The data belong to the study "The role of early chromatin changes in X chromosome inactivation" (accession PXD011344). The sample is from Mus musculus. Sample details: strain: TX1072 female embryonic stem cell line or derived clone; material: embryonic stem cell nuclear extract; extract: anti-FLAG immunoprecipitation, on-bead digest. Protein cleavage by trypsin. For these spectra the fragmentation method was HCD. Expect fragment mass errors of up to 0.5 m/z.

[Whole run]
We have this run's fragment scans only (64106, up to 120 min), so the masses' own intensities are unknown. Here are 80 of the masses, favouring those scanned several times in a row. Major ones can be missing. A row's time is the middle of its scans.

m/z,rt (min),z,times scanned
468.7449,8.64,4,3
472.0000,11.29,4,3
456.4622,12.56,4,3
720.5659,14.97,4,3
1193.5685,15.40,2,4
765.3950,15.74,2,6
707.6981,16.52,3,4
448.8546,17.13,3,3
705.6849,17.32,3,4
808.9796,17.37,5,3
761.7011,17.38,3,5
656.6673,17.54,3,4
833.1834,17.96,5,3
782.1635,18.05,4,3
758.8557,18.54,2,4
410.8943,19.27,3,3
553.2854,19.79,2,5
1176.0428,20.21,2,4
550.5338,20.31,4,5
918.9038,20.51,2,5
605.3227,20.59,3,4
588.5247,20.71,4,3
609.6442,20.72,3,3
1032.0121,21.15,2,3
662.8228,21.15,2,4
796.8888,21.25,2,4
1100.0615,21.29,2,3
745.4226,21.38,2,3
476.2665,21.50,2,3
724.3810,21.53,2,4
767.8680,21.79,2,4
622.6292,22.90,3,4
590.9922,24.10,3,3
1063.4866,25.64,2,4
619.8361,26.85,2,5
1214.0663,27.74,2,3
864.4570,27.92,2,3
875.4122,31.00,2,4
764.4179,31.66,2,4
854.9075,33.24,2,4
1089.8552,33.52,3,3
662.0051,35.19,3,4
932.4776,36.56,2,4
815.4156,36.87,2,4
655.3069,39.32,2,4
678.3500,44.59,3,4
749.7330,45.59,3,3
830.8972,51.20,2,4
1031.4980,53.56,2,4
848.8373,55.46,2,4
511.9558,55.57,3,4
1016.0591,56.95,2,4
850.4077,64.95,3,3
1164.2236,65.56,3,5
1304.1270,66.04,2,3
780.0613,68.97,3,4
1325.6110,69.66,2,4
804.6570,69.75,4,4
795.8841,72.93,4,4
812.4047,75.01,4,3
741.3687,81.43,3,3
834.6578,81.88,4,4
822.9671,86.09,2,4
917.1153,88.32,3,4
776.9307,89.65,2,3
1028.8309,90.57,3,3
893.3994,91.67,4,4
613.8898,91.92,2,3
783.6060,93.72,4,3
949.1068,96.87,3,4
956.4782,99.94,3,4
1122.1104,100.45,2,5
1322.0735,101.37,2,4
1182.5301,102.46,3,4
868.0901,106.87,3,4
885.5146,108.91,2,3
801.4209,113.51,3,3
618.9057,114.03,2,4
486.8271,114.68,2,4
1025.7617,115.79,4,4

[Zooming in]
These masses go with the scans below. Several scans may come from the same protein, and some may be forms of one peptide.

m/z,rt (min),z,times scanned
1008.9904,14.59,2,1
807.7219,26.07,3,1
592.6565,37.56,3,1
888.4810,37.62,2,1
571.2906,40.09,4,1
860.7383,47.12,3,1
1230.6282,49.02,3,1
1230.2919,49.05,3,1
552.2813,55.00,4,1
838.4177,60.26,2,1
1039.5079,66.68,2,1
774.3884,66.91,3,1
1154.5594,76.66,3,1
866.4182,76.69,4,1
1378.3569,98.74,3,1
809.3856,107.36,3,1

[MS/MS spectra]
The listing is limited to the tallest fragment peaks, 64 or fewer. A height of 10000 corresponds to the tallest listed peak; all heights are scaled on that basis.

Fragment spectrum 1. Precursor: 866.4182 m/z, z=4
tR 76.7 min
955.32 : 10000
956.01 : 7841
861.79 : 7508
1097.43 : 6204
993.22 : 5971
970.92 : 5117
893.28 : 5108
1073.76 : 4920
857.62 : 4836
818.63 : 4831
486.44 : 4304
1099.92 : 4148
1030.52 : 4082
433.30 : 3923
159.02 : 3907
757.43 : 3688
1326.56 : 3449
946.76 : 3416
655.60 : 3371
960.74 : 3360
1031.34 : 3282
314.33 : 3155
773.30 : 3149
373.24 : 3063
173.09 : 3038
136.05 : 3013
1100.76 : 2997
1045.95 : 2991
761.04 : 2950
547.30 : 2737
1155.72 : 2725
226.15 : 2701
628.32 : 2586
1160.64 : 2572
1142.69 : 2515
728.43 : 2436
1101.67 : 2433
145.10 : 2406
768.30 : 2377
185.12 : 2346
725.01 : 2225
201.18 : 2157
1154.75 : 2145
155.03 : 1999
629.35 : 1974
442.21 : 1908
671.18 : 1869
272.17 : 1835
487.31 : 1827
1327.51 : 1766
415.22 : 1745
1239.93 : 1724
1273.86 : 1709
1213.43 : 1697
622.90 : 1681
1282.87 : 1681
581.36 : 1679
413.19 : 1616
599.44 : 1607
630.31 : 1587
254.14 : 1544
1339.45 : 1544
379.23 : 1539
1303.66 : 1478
Likeliest peptide: ATAELIWLNGKEEEELACDWSDSNPNISAKK as its M+1 isotope [moderate]; or ATAELIWLN(+0.98)GKEEEELACDWSDSNPNISAKK [very weak]
The 1 Da shift has two readings: isotope or deamidation.
Matched peaks for the leading candidate: y4 at 433.30 | y7 at 757.43 | y7++ at 379.23 | y11 at 1160.64 | y15++ at 818.63 | y23++ at 1282.87 | y24++ at 1339.45 | y24+++ at 893.28 | y25+++ at 955.32 | y26+++ at 993.22 | y27+++ at 1030.52 | y29+++ at 1097.43 | b2 at 173.09 | b4 at 373.24 | b13++ at 728.43 | b15++ at 857.62 | y4-H2O at 415.22 | b2-H2O at 155.03 | b3-H2O at 226.15 | b6-H2O at 581.36 | a2 at 145.10 | b6 or b11++ at 599.44 | y28+++ or y10 at 1073.76 | b20-H2O++ or y11-H2O at 1142.69 | p-H2O++++ at 861.79 | imm. W at 159.02

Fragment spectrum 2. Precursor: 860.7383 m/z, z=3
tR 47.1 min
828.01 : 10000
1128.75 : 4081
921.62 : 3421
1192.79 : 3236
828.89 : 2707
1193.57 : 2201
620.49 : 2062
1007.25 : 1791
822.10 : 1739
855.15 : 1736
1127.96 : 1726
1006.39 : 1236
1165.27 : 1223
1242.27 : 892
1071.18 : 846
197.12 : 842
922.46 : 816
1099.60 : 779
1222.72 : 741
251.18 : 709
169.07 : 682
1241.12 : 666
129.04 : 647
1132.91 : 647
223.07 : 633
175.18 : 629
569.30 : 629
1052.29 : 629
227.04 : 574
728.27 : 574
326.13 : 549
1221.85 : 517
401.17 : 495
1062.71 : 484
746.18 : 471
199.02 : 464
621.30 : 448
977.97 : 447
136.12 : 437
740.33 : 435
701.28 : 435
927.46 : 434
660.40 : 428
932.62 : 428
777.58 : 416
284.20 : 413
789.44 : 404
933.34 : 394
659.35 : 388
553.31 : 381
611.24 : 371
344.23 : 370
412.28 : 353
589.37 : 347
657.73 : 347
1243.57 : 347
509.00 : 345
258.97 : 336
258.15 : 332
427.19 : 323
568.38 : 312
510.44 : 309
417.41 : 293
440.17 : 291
Likeliest peptide: VPEGGEGISATEVDSRWQEYQSR [very strong]
Matched peaks: y1 at 175.18 | y4 at 553.31 | y9++ at 620.49 | y15++ at 921.62 | y16++ at 977.97 | y17++ at 1006.39 | y18++ at 1071.18 | y20++ at 1127.96 | y21++ at 1192.79 | y22++ at 1241.12 | y22+++ at 828.01 | b2 at 197.12 | b3 at 326.13 | b5 at 440.17 | b6 at 569.30 | a2 at 169.07 | y22-H2O+++ or y22-NH3+++ at 822.10 | p-H2O+++ at 855.15 | imm. Y at 136.12

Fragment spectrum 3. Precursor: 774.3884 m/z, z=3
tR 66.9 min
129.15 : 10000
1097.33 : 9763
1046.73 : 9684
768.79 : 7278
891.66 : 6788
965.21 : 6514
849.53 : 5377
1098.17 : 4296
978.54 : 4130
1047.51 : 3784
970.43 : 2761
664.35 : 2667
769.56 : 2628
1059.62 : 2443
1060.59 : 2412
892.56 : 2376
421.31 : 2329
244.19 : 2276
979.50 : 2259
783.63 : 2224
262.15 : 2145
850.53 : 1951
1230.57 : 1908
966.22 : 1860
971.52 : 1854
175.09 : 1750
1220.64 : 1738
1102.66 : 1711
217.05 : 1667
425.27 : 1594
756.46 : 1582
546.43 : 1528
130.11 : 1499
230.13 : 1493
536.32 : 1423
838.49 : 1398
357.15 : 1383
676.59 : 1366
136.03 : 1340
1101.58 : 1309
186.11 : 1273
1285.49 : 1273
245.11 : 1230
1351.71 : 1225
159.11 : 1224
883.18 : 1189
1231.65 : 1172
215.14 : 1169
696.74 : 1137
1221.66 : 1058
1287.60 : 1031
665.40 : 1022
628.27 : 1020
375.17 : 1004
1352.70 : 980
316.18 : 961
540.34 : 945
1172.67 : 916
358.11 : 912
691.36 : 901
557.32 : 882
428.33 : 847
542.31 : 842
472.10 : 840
Likeliest peptide: KTYFSELTMELEGKQDVFR [very strong]
Matched peaks: y1 at 175.09 | y3 at 421.31 | y4 at 536.32 | y5 at 664.35 | y7 at 849.53 | y7++ at 425.27 | y8 at 978.54 | y9++ at 546.43 | y10 at 1220.64 | y11 at 1351.71 | y11++ at 676.59 | y13++ at 783.63 | y15++ at 891.66 | y16++ at 965.21 | y17++ at 1046.73 | y18++ at 1097.33 | b2 at 230.13 | b4 at 540.34 | b8 at 970.43 | b9 at 1101.58 | b10 at 1230.57 | b3-H2O at 375.17 | b9-H2O++ at 542.31 | b6 or b13-H2O++ at 756.46 | p-H2O+++ at 768.79 | imm. Y at 136.03 | y5 iso1 at 665.40 | y7 iso1 at 850.53 | b8 iso1 at 971.52 | y8 iso1 at 979.50 | y10 iso1 at 1221.66 | b10 iso1 at 1231.65 | y11 iso1 at 1352.70

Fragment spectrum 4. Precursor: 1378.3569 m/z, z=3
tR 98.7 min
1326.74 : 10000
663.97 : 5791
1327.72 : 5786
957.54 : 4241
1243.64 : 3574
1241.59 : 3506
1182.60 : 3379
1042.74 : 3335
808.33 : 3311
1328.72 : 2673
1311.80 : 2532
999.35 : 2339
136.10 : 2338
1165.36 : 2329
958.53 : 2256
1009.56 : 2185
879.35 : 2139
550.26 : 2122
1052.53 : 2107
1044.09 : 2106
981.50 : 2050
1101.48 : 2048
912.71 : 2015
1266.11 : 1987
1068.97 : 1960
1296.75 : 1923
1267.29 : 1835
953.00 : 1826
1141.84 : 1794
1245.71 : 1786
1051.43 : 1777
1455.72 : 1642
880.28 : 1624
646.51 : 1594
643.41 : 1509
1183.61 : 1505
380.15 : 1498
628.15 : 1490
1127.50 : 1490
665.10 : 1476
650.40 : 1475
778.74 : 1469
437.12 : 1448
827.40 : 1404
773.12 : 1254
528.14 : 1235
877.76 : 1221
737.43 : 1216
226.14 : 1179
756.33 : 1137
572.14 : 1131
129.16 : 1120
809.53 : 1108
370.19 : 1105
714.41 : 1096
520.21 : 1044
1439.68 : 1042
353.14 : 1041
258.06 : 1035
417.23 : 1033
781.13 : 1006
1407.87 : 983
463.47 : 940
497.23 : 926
Likeliest peptide: EIPGTLQDGQSDPTVASQQLADLSILEPQGSPSGAEQQIK [weak]
Matched peaks: y9 at 957.54 | y11 at 1101.48 | y13 at 1326.74 | y13++ at 663.97 | y14 at 1455.72 | b12 at 1241.59 | b14 at 1439.68 | b21++ at 1068.97 | b23++ at 1182.60 | y1-H2O at 129.16 | y3-H2O or b7++ at 370.19 | y9 iso1 at 958.53 | y13 iso1 at 1327.72

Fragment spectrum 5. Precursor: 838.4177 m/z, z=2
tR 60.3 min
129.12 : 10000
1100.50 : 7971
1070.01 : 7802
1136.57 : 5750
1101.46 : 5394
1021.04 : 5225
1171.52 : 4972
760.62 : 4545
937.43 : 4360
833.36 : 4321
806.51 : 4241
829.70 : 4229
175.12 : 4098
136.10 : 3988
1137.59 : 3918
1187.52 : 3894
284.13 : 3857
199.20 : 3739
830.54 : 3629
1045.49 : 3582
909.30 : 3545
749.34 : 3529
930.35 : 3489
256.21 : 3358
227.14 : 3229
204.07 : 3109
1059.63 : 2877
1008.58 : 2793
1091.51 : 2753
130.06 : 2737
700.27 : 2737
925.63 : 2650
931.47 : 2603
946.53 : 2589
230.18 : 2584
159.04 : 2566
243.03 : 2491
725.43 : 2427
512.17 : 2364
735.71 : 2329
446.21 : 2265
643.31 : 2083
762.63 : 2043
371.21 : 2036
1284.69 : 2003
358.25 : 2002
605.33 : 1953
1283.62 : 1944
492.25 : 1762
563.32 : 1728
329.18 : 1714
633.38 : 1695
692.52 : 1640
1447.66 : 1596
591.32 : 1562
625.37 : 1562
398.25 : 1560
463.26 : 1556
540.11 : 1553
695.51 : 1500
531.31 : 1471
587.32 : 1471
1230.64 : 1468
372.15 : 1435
Against scan 3, the neutral mass is about 645.32 Da lighter. Shared peaks include that scan's b2, b4 and b10. Moved by the same mass: that scan's y7 to 204.07 (y2 here).
Likeliest peptide: KTYFSELTMELEGK [strong]
Matched peaks: y2 at 204.07 | y4 at 446.21 | y10 at 1136.57 | y11 at 1283.62 | b2 at 230.18 | b4 at 540.11 | b10 at 1230.64 | y1-H2O at 129.12 | y11-H2O++ at 633.38 | a4 at 512.17 | p-H2O++ at 829.70 | imm. Y at 136.10 | y10 iso1 at 1137.59

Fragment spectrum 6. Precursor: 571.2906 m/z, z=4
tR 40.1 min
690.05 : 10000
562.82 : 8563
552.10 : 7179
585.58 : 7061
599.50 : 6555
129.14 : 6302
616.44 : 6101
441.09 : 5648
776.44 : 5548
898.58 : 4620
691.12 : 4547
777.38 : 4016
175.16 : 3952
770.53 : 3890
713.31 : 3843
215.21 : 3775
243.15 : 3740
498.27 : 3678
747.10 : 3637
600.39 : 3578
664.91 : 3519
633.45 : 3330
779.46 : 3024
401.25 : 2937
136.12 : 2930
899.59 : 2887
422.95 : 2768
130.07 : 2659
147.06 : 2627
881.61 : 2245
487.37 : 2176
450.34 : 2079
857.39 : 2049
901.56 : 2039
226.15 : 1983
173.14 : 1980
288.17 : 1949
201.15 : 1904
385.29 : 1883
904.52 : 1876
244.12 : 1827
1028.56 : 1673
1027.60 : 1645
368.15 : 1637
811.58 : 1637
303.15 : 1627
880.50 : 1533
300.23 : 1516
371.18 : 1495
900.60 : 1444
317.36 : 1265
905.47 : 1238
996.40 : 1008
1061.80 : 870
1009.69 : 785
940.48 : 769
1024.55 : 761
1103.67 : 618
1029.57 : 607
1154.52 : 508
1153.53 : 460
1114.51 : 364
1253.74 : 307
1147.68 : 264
Likeliest peptide: no reliable match

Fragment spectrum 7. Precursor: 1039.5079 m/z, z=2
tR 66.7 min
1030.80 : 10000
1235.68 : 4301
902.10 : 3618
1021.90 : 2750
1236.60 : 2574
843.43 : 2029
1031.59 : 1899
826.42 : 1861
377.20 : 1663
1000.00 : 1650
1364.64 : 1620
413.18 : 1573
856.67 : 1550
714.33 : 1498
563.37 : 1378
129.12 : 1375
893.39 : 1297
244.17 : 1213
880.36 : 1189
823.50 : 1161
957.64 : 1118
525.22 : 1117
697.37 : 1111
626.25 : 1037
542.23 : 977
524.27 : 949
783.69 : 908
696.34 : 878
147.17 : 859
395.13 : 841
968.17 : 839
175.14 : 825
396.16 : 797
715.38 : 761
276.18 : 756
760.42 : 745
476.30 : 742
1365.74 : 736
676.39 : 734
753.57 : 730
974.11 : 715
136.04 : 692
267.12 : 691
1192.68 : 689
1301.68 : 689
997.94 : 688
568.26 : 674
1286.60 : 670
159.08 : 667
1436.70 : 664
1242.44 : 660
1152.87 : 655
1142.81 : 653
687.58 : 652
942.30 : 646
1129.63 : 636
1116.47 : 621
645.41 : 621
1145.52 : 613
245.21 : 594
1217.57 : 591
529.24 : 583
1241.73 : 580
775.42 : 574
Likeliest peptide: QFHETAEPISDFLSVTEK [very strong]
Matched peaks: y1 at 147.17 | y3 at 377.20 | y4 at 476.30 | y5 at 563.37 | y6 at 676.39 | y7 at 823.50 | y11 at 1235.68 | y12 at 1364.64 | b3 at 413.18 | b4 at 542.23 | b6 at 714.33 | b7 at 843.43 | y1-H2O at 129.12 | y11-H2O at 1217.57 | b3-H2O at 395.13 | b4-H2O at 524.27 | b4-NH3 at 525.22 | b5-NH3 at 626.25 | b6-H2O at 696.34 | b6-NH3 at 697.37 | b7-NH3 at 826.42 | y16++ or b16++ at 902.10 | p-H2O++ at 1030.80 | b6 iso1 at 715.38 | y11 iso1 at 1236.60 | y12 iso1 at 1365.74

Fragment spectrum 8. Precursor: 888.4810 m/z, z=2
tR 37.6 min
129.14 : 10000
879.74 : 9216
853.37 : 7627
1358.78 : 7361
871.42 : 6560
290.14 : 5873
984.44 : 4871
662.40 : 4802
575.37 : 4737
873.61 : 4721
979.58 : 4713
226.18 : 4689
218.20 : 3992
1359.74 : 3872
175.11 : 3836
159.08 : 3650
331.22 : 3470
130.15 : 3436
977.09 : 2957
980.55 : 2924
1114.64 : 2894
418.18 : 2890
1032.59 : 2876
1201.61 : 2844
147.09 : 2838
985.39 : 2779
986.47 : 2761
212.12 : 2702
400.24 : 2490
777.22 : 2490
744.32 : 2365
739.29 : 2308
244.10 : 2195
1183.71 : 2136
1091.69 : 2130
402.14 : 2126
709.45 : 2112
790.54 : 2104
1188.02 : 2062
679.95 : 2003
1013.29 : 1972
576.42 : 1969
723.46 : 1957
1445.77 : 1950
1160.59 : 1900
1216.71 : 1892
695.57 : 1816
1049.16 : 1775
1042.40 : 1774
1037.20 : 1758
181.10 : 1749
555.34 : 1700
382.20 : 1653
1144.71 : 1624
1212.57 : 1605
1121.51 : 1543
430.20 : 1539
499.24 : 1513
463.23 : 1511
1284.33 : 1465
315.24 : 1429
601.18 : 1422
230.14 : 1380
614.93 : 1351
Likeliest peptide: KTTSPTQELQSPFLAK [very strong]
Matched peaks: y1 at 147.09 | y2 at 218.20 | y5 at 575.37 | y6 at 662.40 | y7 at 790.54 | y9 at 1032.59 | y10 at 1160.59 | y12 at 1358.78 | y12++ at 679.95 | b2 at 230.14 | b4 at 418.18 | b7 at 744.32 | b10 at 1114.64 | b11 at 1201.61 | y1-H2O at 129.14 | b2-H2O at 212.12 | b4-H2O at 400.24 | b11-H2O at 1183.71 | y3 or b3 at 331.22 | y13++ or b13++ at 723.46 | y13 or b13 at 1445.77 | p-H2O++ at 879.74 | y5 iso1 at 576.42 | y12 iso1 at 1359.74

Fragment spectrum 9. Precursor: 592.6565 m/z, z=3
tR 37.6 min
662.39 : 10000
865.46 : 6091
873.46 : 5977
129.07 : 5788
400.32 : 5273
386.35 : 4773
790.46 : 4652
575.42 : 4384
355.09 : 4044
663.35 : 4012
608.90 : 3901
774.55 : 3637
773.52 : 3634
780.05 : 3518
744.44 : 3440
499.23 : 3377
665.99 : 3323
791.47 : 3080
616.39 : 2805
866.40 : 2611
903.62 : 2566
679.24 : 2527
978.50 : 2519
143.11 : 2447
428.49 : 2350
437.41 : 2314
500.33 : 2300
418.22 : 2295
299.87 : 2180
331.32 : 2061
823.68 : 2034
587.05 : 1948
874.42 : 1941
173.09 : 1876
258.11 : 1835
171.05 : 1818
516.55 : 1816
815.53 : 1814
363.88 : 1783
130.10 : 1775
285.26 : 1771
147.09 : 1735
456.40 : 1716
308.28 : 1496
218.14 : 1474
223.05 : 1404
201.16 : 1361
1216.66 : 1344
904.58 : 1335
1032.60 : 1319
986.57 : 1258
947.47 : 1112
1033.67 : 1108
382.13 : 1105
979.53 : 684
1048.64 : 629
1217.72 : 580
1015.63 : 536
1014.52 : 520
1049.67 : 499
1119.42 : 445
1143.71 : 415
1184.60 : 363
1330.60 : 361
The same neutral mass as scan 8, at another charge and at about the same time. The peaks in common include scan 8's b4, b7, y1, y2, y5, y6, y7 and y9.
Likeliest peptide: KTTSPTQELQSPFLAK [very strong]
Matched peaks: y1 at 147.09 | y2 at 218.14 | y3 at 331.32 | y5 at 575.42 | y6 at 662.39 | y7 at 790.46 | y8 at 903.62 | y9 at 1032.60 | b4 at 418.22 | b5++ at 258.11 | b6 at 616.39 | b7 at 744.44 | b8 at 873.46 | b8++ at 437.41 | b9 at 986.57 | b14++ at 780.05 | y1-H2O at 129.07 | y2-NH3 at 201.16 | y9-H2O at 1014.52 | y9-NH3 at 1015.63 | y10-NH3 at 1143.71 | b4-H2O at 400.32 | b8-H2O++ at 428.49 | b11-NH3 at 1184.60 | b15++ or y15-H2O++ at 815.53 | p-H2O+++ at 587.05 | y6 iso1 at 663.35 | y7 iso1 at 791.47 | b8 iso1 at 874.42 | y8 iso1 at 904.58

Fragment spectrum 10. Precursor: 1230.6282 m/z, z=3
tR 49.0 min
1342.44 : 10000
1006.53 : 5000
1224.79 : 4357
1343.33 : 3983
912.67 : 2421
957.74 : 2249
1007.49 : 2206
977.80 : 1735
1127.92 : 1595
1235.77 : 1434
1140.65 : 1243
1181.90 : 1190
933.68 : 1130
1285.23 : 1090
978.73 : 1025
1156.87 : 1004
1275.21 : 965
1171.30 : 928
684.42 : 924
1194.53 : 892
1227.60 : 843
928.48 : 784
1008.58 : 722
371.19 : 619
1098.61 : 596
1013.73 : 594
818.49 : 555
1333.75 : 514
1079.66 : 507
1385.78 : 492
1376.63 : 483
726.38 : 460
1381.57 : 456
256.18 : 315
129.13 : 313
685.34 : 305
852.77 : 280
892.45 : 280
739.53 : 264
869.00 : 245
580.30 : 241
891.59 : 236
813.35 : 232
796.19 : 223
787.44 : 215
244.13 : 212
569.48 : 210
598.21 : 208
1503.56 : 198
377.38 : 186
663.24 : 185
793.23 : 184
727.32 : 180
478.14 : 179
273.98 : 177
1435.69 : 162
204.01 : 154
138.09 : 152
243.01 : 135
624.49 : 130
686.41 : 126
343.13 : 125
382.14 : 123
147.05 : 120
Likeliest peptide: RVDVVDEDVLPEKNQEPPALARPDPGLSSSTTEK as its M+1 isotope [strong]
Matched peaks: y10 at 1006.53 | y18++ at 912.67 | y24++ at 1275.21 | b2 at 256.18 | b3 at 371.19 | b5 at 569.48 | b6 at 684.42 | b7 at 813.35 | b8 at 928.48 | b10 at 1140.65 | b15++ at 869.00 | b16++ at 933.68 | b24++ at 1342.44 | b33+++ at 1181.90 | y9-H2O at 891.59 | y9-NH3 at 892.45 | b22-H2O++ or b22-NH3++ at 1227.60 | b6 iso1 at 685.34 | y10 iso1 at 1007.49

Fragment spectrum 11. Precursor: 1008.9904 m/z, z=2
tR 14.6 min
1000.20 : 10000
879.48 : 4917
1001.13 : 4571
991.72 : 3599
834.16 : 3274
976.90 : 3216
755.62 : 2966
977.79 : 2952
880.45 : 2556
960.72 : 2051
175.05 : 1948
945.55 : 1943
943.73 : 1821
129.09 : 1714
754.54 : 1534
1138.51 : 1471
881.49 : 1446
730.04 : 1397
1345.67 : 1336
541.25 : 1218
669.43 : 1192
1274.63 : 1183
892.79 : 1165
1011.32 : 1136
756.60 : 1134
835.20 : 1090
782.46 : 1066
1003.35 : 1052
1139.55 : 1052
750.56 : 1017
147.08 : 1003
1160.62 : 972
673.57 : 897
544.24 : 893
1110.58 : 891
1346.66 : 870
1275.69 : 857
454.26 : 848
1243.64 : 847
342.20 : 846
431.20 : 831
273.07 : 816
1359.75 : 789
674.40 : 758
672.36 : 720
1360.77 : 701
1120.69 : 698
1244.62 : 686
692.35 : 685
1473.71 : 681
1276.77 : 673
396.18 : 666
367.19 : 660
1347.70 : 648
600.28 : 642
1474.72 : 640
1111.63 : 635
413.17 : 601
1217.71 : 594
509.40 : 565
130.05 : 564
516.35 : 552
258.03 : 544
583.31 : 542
Likeliest peptide: SASGQLGAANSGHPLQSSGYK [very strong]
Matched peaks: y1 at 147.08 | y3 at 367.19 | y4 at 454.26 | y5 at 541.25 | y6 at 669.43 | y7 at 782.46 | y8 at 879.48 | y11 at 1160.62 | y12 at 1274.63 | y13 at 1345.67 | y13++ at 673.57 | y15 at 1473.71 | b5 at 431.20 | b6 at 544.24 | b8 at 672.36 | b13 at 1138.51 | y1-H2O at 129.09 | b5-H2O at 413.17 | b7-H2O at 583.31 | b14-H2O at 1217.71 | a6 at 516.35 | a13 at 1110.58 | p-H2O++ at 1000.20 | y8 iso1 at 880.45 | b13 iso1 at 1139.55 | y12 iso1 at 1275.69 | y13 iso1 at 1346.66 | y15 iso1 at 1474.72

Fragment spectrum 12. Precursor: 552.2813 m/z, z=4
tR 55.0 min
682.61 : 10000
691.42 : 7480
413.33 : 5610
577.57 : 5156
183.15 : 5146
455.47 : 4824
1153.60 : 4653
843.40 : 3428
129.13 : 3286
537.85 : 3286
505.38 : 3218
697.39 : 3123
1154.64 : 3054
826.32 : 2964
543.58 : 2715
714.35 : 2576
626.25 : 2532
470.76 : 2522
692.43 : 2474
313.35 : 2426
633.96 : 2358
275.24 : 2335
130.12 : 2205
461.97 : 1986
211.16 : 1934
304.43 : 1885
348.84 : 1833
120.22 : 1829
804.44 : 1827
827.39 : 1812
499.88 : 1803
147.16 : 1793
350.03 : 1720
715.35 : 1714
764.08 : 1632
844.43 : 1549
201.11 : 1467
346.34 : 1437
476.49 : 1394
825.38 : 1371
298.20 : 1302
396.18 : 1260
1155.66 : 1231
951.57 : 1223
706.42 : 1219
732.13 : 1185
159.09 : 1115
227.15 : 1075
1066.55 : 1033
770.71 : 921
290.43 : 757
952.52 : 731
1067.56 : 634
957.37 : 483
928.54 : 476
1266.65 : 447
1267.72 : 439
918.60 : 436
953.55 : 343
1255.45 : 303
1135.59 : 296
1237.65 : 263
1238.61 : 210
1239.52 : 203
Compared with scan 7, this peptide measures about 128.09 Da heavier. Recurring here: that scan's b3, b6, b7 and y1. Shifted by that mass: scan 7's y3 to 505.38 (y4 here), y5 to 691.42 (y6 here), y6 to 804.44 (y7 here), y7 to 951.57 (y8 here).
Likeliest peptide: QFHETAEPISDFLSVTEKK [very strong]
Matched peaks: y1 at 147.16 | y2 at 275.24 | y4 at 505.38 | y6 at 691.42 | y6++ at 346.34 | y7 at 804.44 | y8 at 951.57 | y8++ at 476.49 | y9 at 1066.55 | y10 at 1153.60 | y10++ at 577.57 | y11 at 1266.65 | y11++ at 633.96 | y12++ at 682.61 | y12+++ at 455.47 | b3 at 413.33 | b6 at 714.35 | b7 at 843.40 | b8++ at 470.76 | b11 at 1255.45 | y1-H2O at 129.13 | y10-H2O at 1135.59 | b3-NH3 at 396.18 | b5-NH3 at 626.25 | b7-H2O at 825.38 | b7-NH3 at 826.32 | b11-H2O at 1237.65 | imm. F at 120.22 | y6 iso1 at 692.43 | b7-NH3 iso1 at 827.39 | b7 iso1 at 844.43 | y8 iso1 at 952.52 | y9 iso1 at 1067.56 | y10 iso1 at 1154.64 | y11 iso1 at 1267.72

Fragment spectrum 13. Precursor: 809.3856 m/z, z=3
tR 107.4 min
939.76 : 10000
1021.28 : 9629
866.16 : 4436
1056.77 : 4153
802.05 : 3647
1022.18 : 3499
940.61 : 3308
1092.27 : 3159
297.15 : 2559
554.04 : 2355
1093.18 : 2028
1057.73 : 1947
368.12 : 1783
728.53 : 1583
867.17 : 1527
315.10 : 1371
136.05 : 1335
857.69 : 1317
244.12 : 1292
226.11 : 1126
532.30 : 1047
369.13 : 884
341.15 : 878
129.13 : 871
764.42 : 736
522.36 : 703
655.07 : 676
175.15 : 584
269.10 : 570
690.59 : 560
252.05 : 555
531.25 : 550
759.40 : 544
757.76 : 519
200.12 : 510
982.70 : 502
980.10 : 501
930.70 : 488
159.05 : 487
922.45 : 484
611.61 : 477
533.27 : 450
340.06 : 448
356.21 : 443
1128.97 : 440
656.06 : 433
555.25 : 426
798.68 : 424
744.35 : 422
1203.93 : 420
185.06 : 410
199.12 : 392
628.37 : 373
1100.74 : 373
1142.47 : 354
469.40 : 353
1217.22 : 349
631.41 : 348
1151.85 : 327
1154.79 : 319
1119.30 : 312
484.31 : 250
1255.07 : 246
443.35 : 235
Likeliest peptide: ENAAYFQFFSDARDLESFLR [very strong]
Matched peaks: y1 at 175.15 | y4 at 522.36 | y6 at 764.42 | y9++ at 554.04 | y10++ at 611.61 | y11++ at 655.07 | y13++ at 802.05 | y14++ at 866.16 | y15++ at 939.76 | y16++ at 1021.28 | y17++ at 1056.77 | y18++ at 1092.27 | b2 at 244.12 | b3 at 315.10 | b2-H2O at 226.11 | b3-H2O at 297.15 | b4-H2O at 368.12 | b5-H2O at 531.25 | b5-NH3 at 532.30 | y12++ or y18+++ at 728.53 | imm. Y at 136.05 | b5-NH3 iso1 at 533.27

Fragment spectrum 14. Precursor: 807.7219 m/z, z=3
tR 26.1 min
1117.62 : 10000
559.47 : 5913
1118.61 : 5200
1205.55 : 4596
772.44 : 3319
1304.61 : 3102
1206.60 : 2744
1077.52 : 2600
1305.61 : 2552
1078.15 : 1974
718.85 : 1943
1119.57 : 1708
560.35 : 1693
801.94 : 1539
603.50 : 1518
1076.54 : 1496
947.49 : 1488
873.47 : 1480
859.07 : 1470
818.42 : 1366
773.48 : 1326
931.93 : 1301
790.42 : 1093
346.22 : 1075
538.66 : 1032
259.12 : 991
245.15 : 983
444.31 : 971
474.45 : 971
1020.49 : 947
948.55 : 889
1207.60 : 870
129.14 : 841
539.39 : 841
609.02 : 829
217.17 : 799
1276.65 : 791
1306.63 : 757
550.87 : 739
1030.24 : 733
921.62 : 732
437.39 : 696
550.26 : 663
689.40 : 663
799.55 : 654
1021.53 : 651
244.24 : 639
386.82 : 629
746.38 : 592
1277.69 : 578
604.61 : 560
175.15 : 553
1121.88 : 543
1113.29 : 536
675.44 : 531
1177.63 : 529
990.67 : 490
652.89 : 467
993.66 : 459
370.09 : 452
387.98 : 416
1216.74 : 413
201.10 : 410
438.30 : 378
Likeliest peptide: RSSISGTEEEEVPFTPDEQKR [very strong]
Matched peaks: y1 at 175.15 | y5 at 675.44 | y6 at 772.44 | y6++ at 386.82 | y7 at 873.47 | y7++ at 437.39 | y8 at 1020.49 | y9 at 1117.62 | y9++ at 559.47 | y10 at 1216.74 | y10++ at 609.02 | b2 at 244.24 | b4 at 444.31 | b7 at 689.40 | b8 at 818.42 | b9 at 947.49 | b9++ at 474.45 | b10 at 1076.54 | b10++ at 538.66 | b11 at 1205.55 | b11++ at 603.50 | b12 at 1304.61 | b12++ at 652.89 | a1 at 129.14 | a8 at 790.42 | p-H2O+++ at 801.94 | y6 iso1 at 773.48 | b9 iso1 at 948.55 | y8 iso1 at 1021.53 | y9 iso1 at 1118.61 | b11 iso1 at 1206.60 | b12 iso1 at 1305.61

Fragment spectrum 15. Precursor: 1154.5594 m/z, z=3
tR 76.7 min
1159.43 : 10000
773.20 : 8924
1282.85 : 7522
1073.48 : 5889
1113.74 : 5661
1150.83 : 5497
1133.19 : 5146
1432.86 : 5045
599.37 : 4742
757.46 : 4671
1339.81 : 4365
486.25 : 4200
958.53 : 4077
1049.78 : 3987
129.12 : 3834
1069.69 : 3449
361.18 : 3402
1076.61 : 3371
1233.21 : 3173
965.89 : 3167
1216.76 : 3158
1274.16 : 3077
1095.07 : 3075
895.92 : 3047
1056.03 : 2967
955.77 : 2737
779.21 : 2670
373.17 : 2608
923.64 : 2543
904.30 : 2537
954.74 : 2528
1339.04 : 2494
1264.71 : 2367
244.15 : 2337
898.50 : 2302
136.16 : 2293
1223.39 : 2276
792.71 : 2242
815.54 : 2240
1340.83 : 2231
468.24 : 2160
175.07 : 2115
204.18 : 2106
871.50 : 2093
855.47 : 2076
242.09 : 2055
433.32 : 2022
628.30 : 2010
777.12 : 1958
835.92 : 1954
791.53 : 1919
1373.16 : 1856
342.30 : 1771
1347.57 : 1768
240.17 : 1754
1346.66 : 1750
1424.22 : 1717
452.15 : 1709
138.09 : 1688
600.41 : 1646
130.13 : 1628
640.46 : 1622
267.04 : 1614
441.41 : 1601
Likeliest peptide: ATAELIWLNGKEEEELACDWSDSNPNISAKK [very strong]
Matched peaks: y2++ at 138.09 | y4 at 433.32 | y7 at 757.46 | y8 at 871.50 | y9 at 958.53 | y10 at 1073.48 | y12 at 1346.66 | y20++ at 1133.19 | y23++ at 1282.85 | y23+++ at 855.47 | y24++ at 1339.04 | b3 at 244.15 | b4 at 373.17 | b5 at 486.25 | b6 at 599.37 | b8 at 898.50 | b10 at 1069.69 | y1-H2O at 129.12 | b5-H2O at 468.24 | b6 iso1 at 600.41 | y12 iso1 at 1347.57

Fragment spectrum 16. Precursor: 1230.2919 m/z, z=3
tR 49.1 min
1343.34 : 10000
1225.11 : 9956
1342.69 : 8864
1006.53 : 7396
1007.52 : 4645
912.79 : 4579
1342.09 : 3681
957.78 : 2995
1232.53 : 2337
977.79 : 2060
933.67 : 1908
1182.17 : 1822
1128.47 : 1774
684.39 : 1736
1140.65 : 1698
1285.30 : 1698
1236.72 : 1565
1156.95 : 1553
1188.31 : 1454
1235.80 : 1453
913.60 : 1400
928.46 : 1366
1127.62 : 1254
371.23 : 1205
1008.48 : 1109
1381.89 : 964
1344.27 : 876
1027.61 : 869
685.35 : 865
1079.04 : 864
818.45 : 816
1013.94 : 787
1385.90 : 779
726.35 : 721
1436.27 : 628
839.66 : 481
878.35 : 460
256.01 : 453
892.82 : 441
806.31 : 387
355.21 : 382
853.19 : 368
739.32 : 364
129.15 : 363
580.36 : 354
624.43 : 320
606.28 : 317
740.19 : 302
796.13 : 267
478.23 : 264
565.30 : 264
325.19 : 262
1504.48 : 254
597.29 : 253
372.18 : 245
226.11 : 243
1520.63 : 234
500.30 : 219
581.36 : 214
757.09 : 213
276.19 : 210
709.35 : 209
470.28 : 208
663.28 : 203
Likeliest peptide: RVDVVDEDVLPEKNQEPPALARPDPGLSSSTTEK [strong]
Matched peaks: y2 at 276.19 | y4 at 478.23 | y5 at 565.30 | y7 at 739.32 | y10 at 1006.53 | y18++ at 912.79 | b3 at 371.23 | b4 at 470.28 | b6 at 684.39 | b8 at 928.46 | b9 at 1027.61 | b10 at 1140.65 | b16++ at 933.67 | b24++ at 1342.09 | b3 iso1 at 372.18 | b6 iso1 at 685.35 | y10 iso1 at 1007.52

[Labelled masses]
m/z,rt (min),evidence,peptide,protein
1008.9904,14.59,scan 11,SASGQLGAANSGHPLQSSGYK,Zfp185
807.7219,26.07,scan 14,RSSISGTEEEEVPFTPDEQKR,Zfp185
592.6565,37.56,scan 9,KTTSPTQELQSPFLAK,a variant or close relative of Zfp185
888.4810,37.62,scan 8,KTTSPTQELQSPFLAK,a variant or close relative of Zfp185
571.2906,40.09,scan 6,not assigned,-
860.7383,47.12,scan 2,VPEGGEGISATEVDSRWQEYQSR,Macf1
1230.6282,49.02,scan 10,RVDVVDEDVLPEKNQEPPALARPDPGLSSSTTEK as its M+1 isotope,a variant or close relative of Zfp185
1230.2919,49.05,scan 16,RVDVVDEDVLPEKNQEPPALARPDPGLSSSTTEK,a variant or close relative of Zfp185
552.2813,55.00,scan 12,QFHETAEPISDFLSVTEKK,a variant or close relative of Macf1
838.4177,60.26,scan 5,KTYFSELTMELEGK,Macf1
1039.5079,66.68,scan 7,QFHETAEPISDFLSVTEK,a variant or close relative of Macf1
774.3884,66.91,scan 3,KTYFSELTMELEGKQDVFR,Macf1
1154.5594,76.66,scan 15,ATAELIWLNGKEEEELACDWSDSNPNISAKK,Macf1
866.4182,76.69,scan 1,ATAELIWLNGKEEEELACDWSDSNPNISAKK as its M+1 isotope (uncertain),Macf1
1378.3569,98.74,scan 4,EIPGTLQDGQSDPTVASQQLADLSILEPQGSPSGAEQQIK (uncertain),"Zfp185, if the peptide is right"
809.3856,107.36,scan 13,ENAAYFQFFSDARDLESFLR,Macf1

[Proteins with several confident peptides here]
- Scans 1, 2, 3, 5, 7, 12, 13 and 15: 7 peptides of Microtubule-actin cross-linking factor 1, isoforms 1/2/3/4 (Macf1, Q9QXZ0) or of its close relatives.
- Scans 8, 9, 10, 11, 14 and 16: 4 peptides of Zinc finger protein 185 (Zfp185, G5E8W8) or of its close relatives. Scan 4 may belong here too.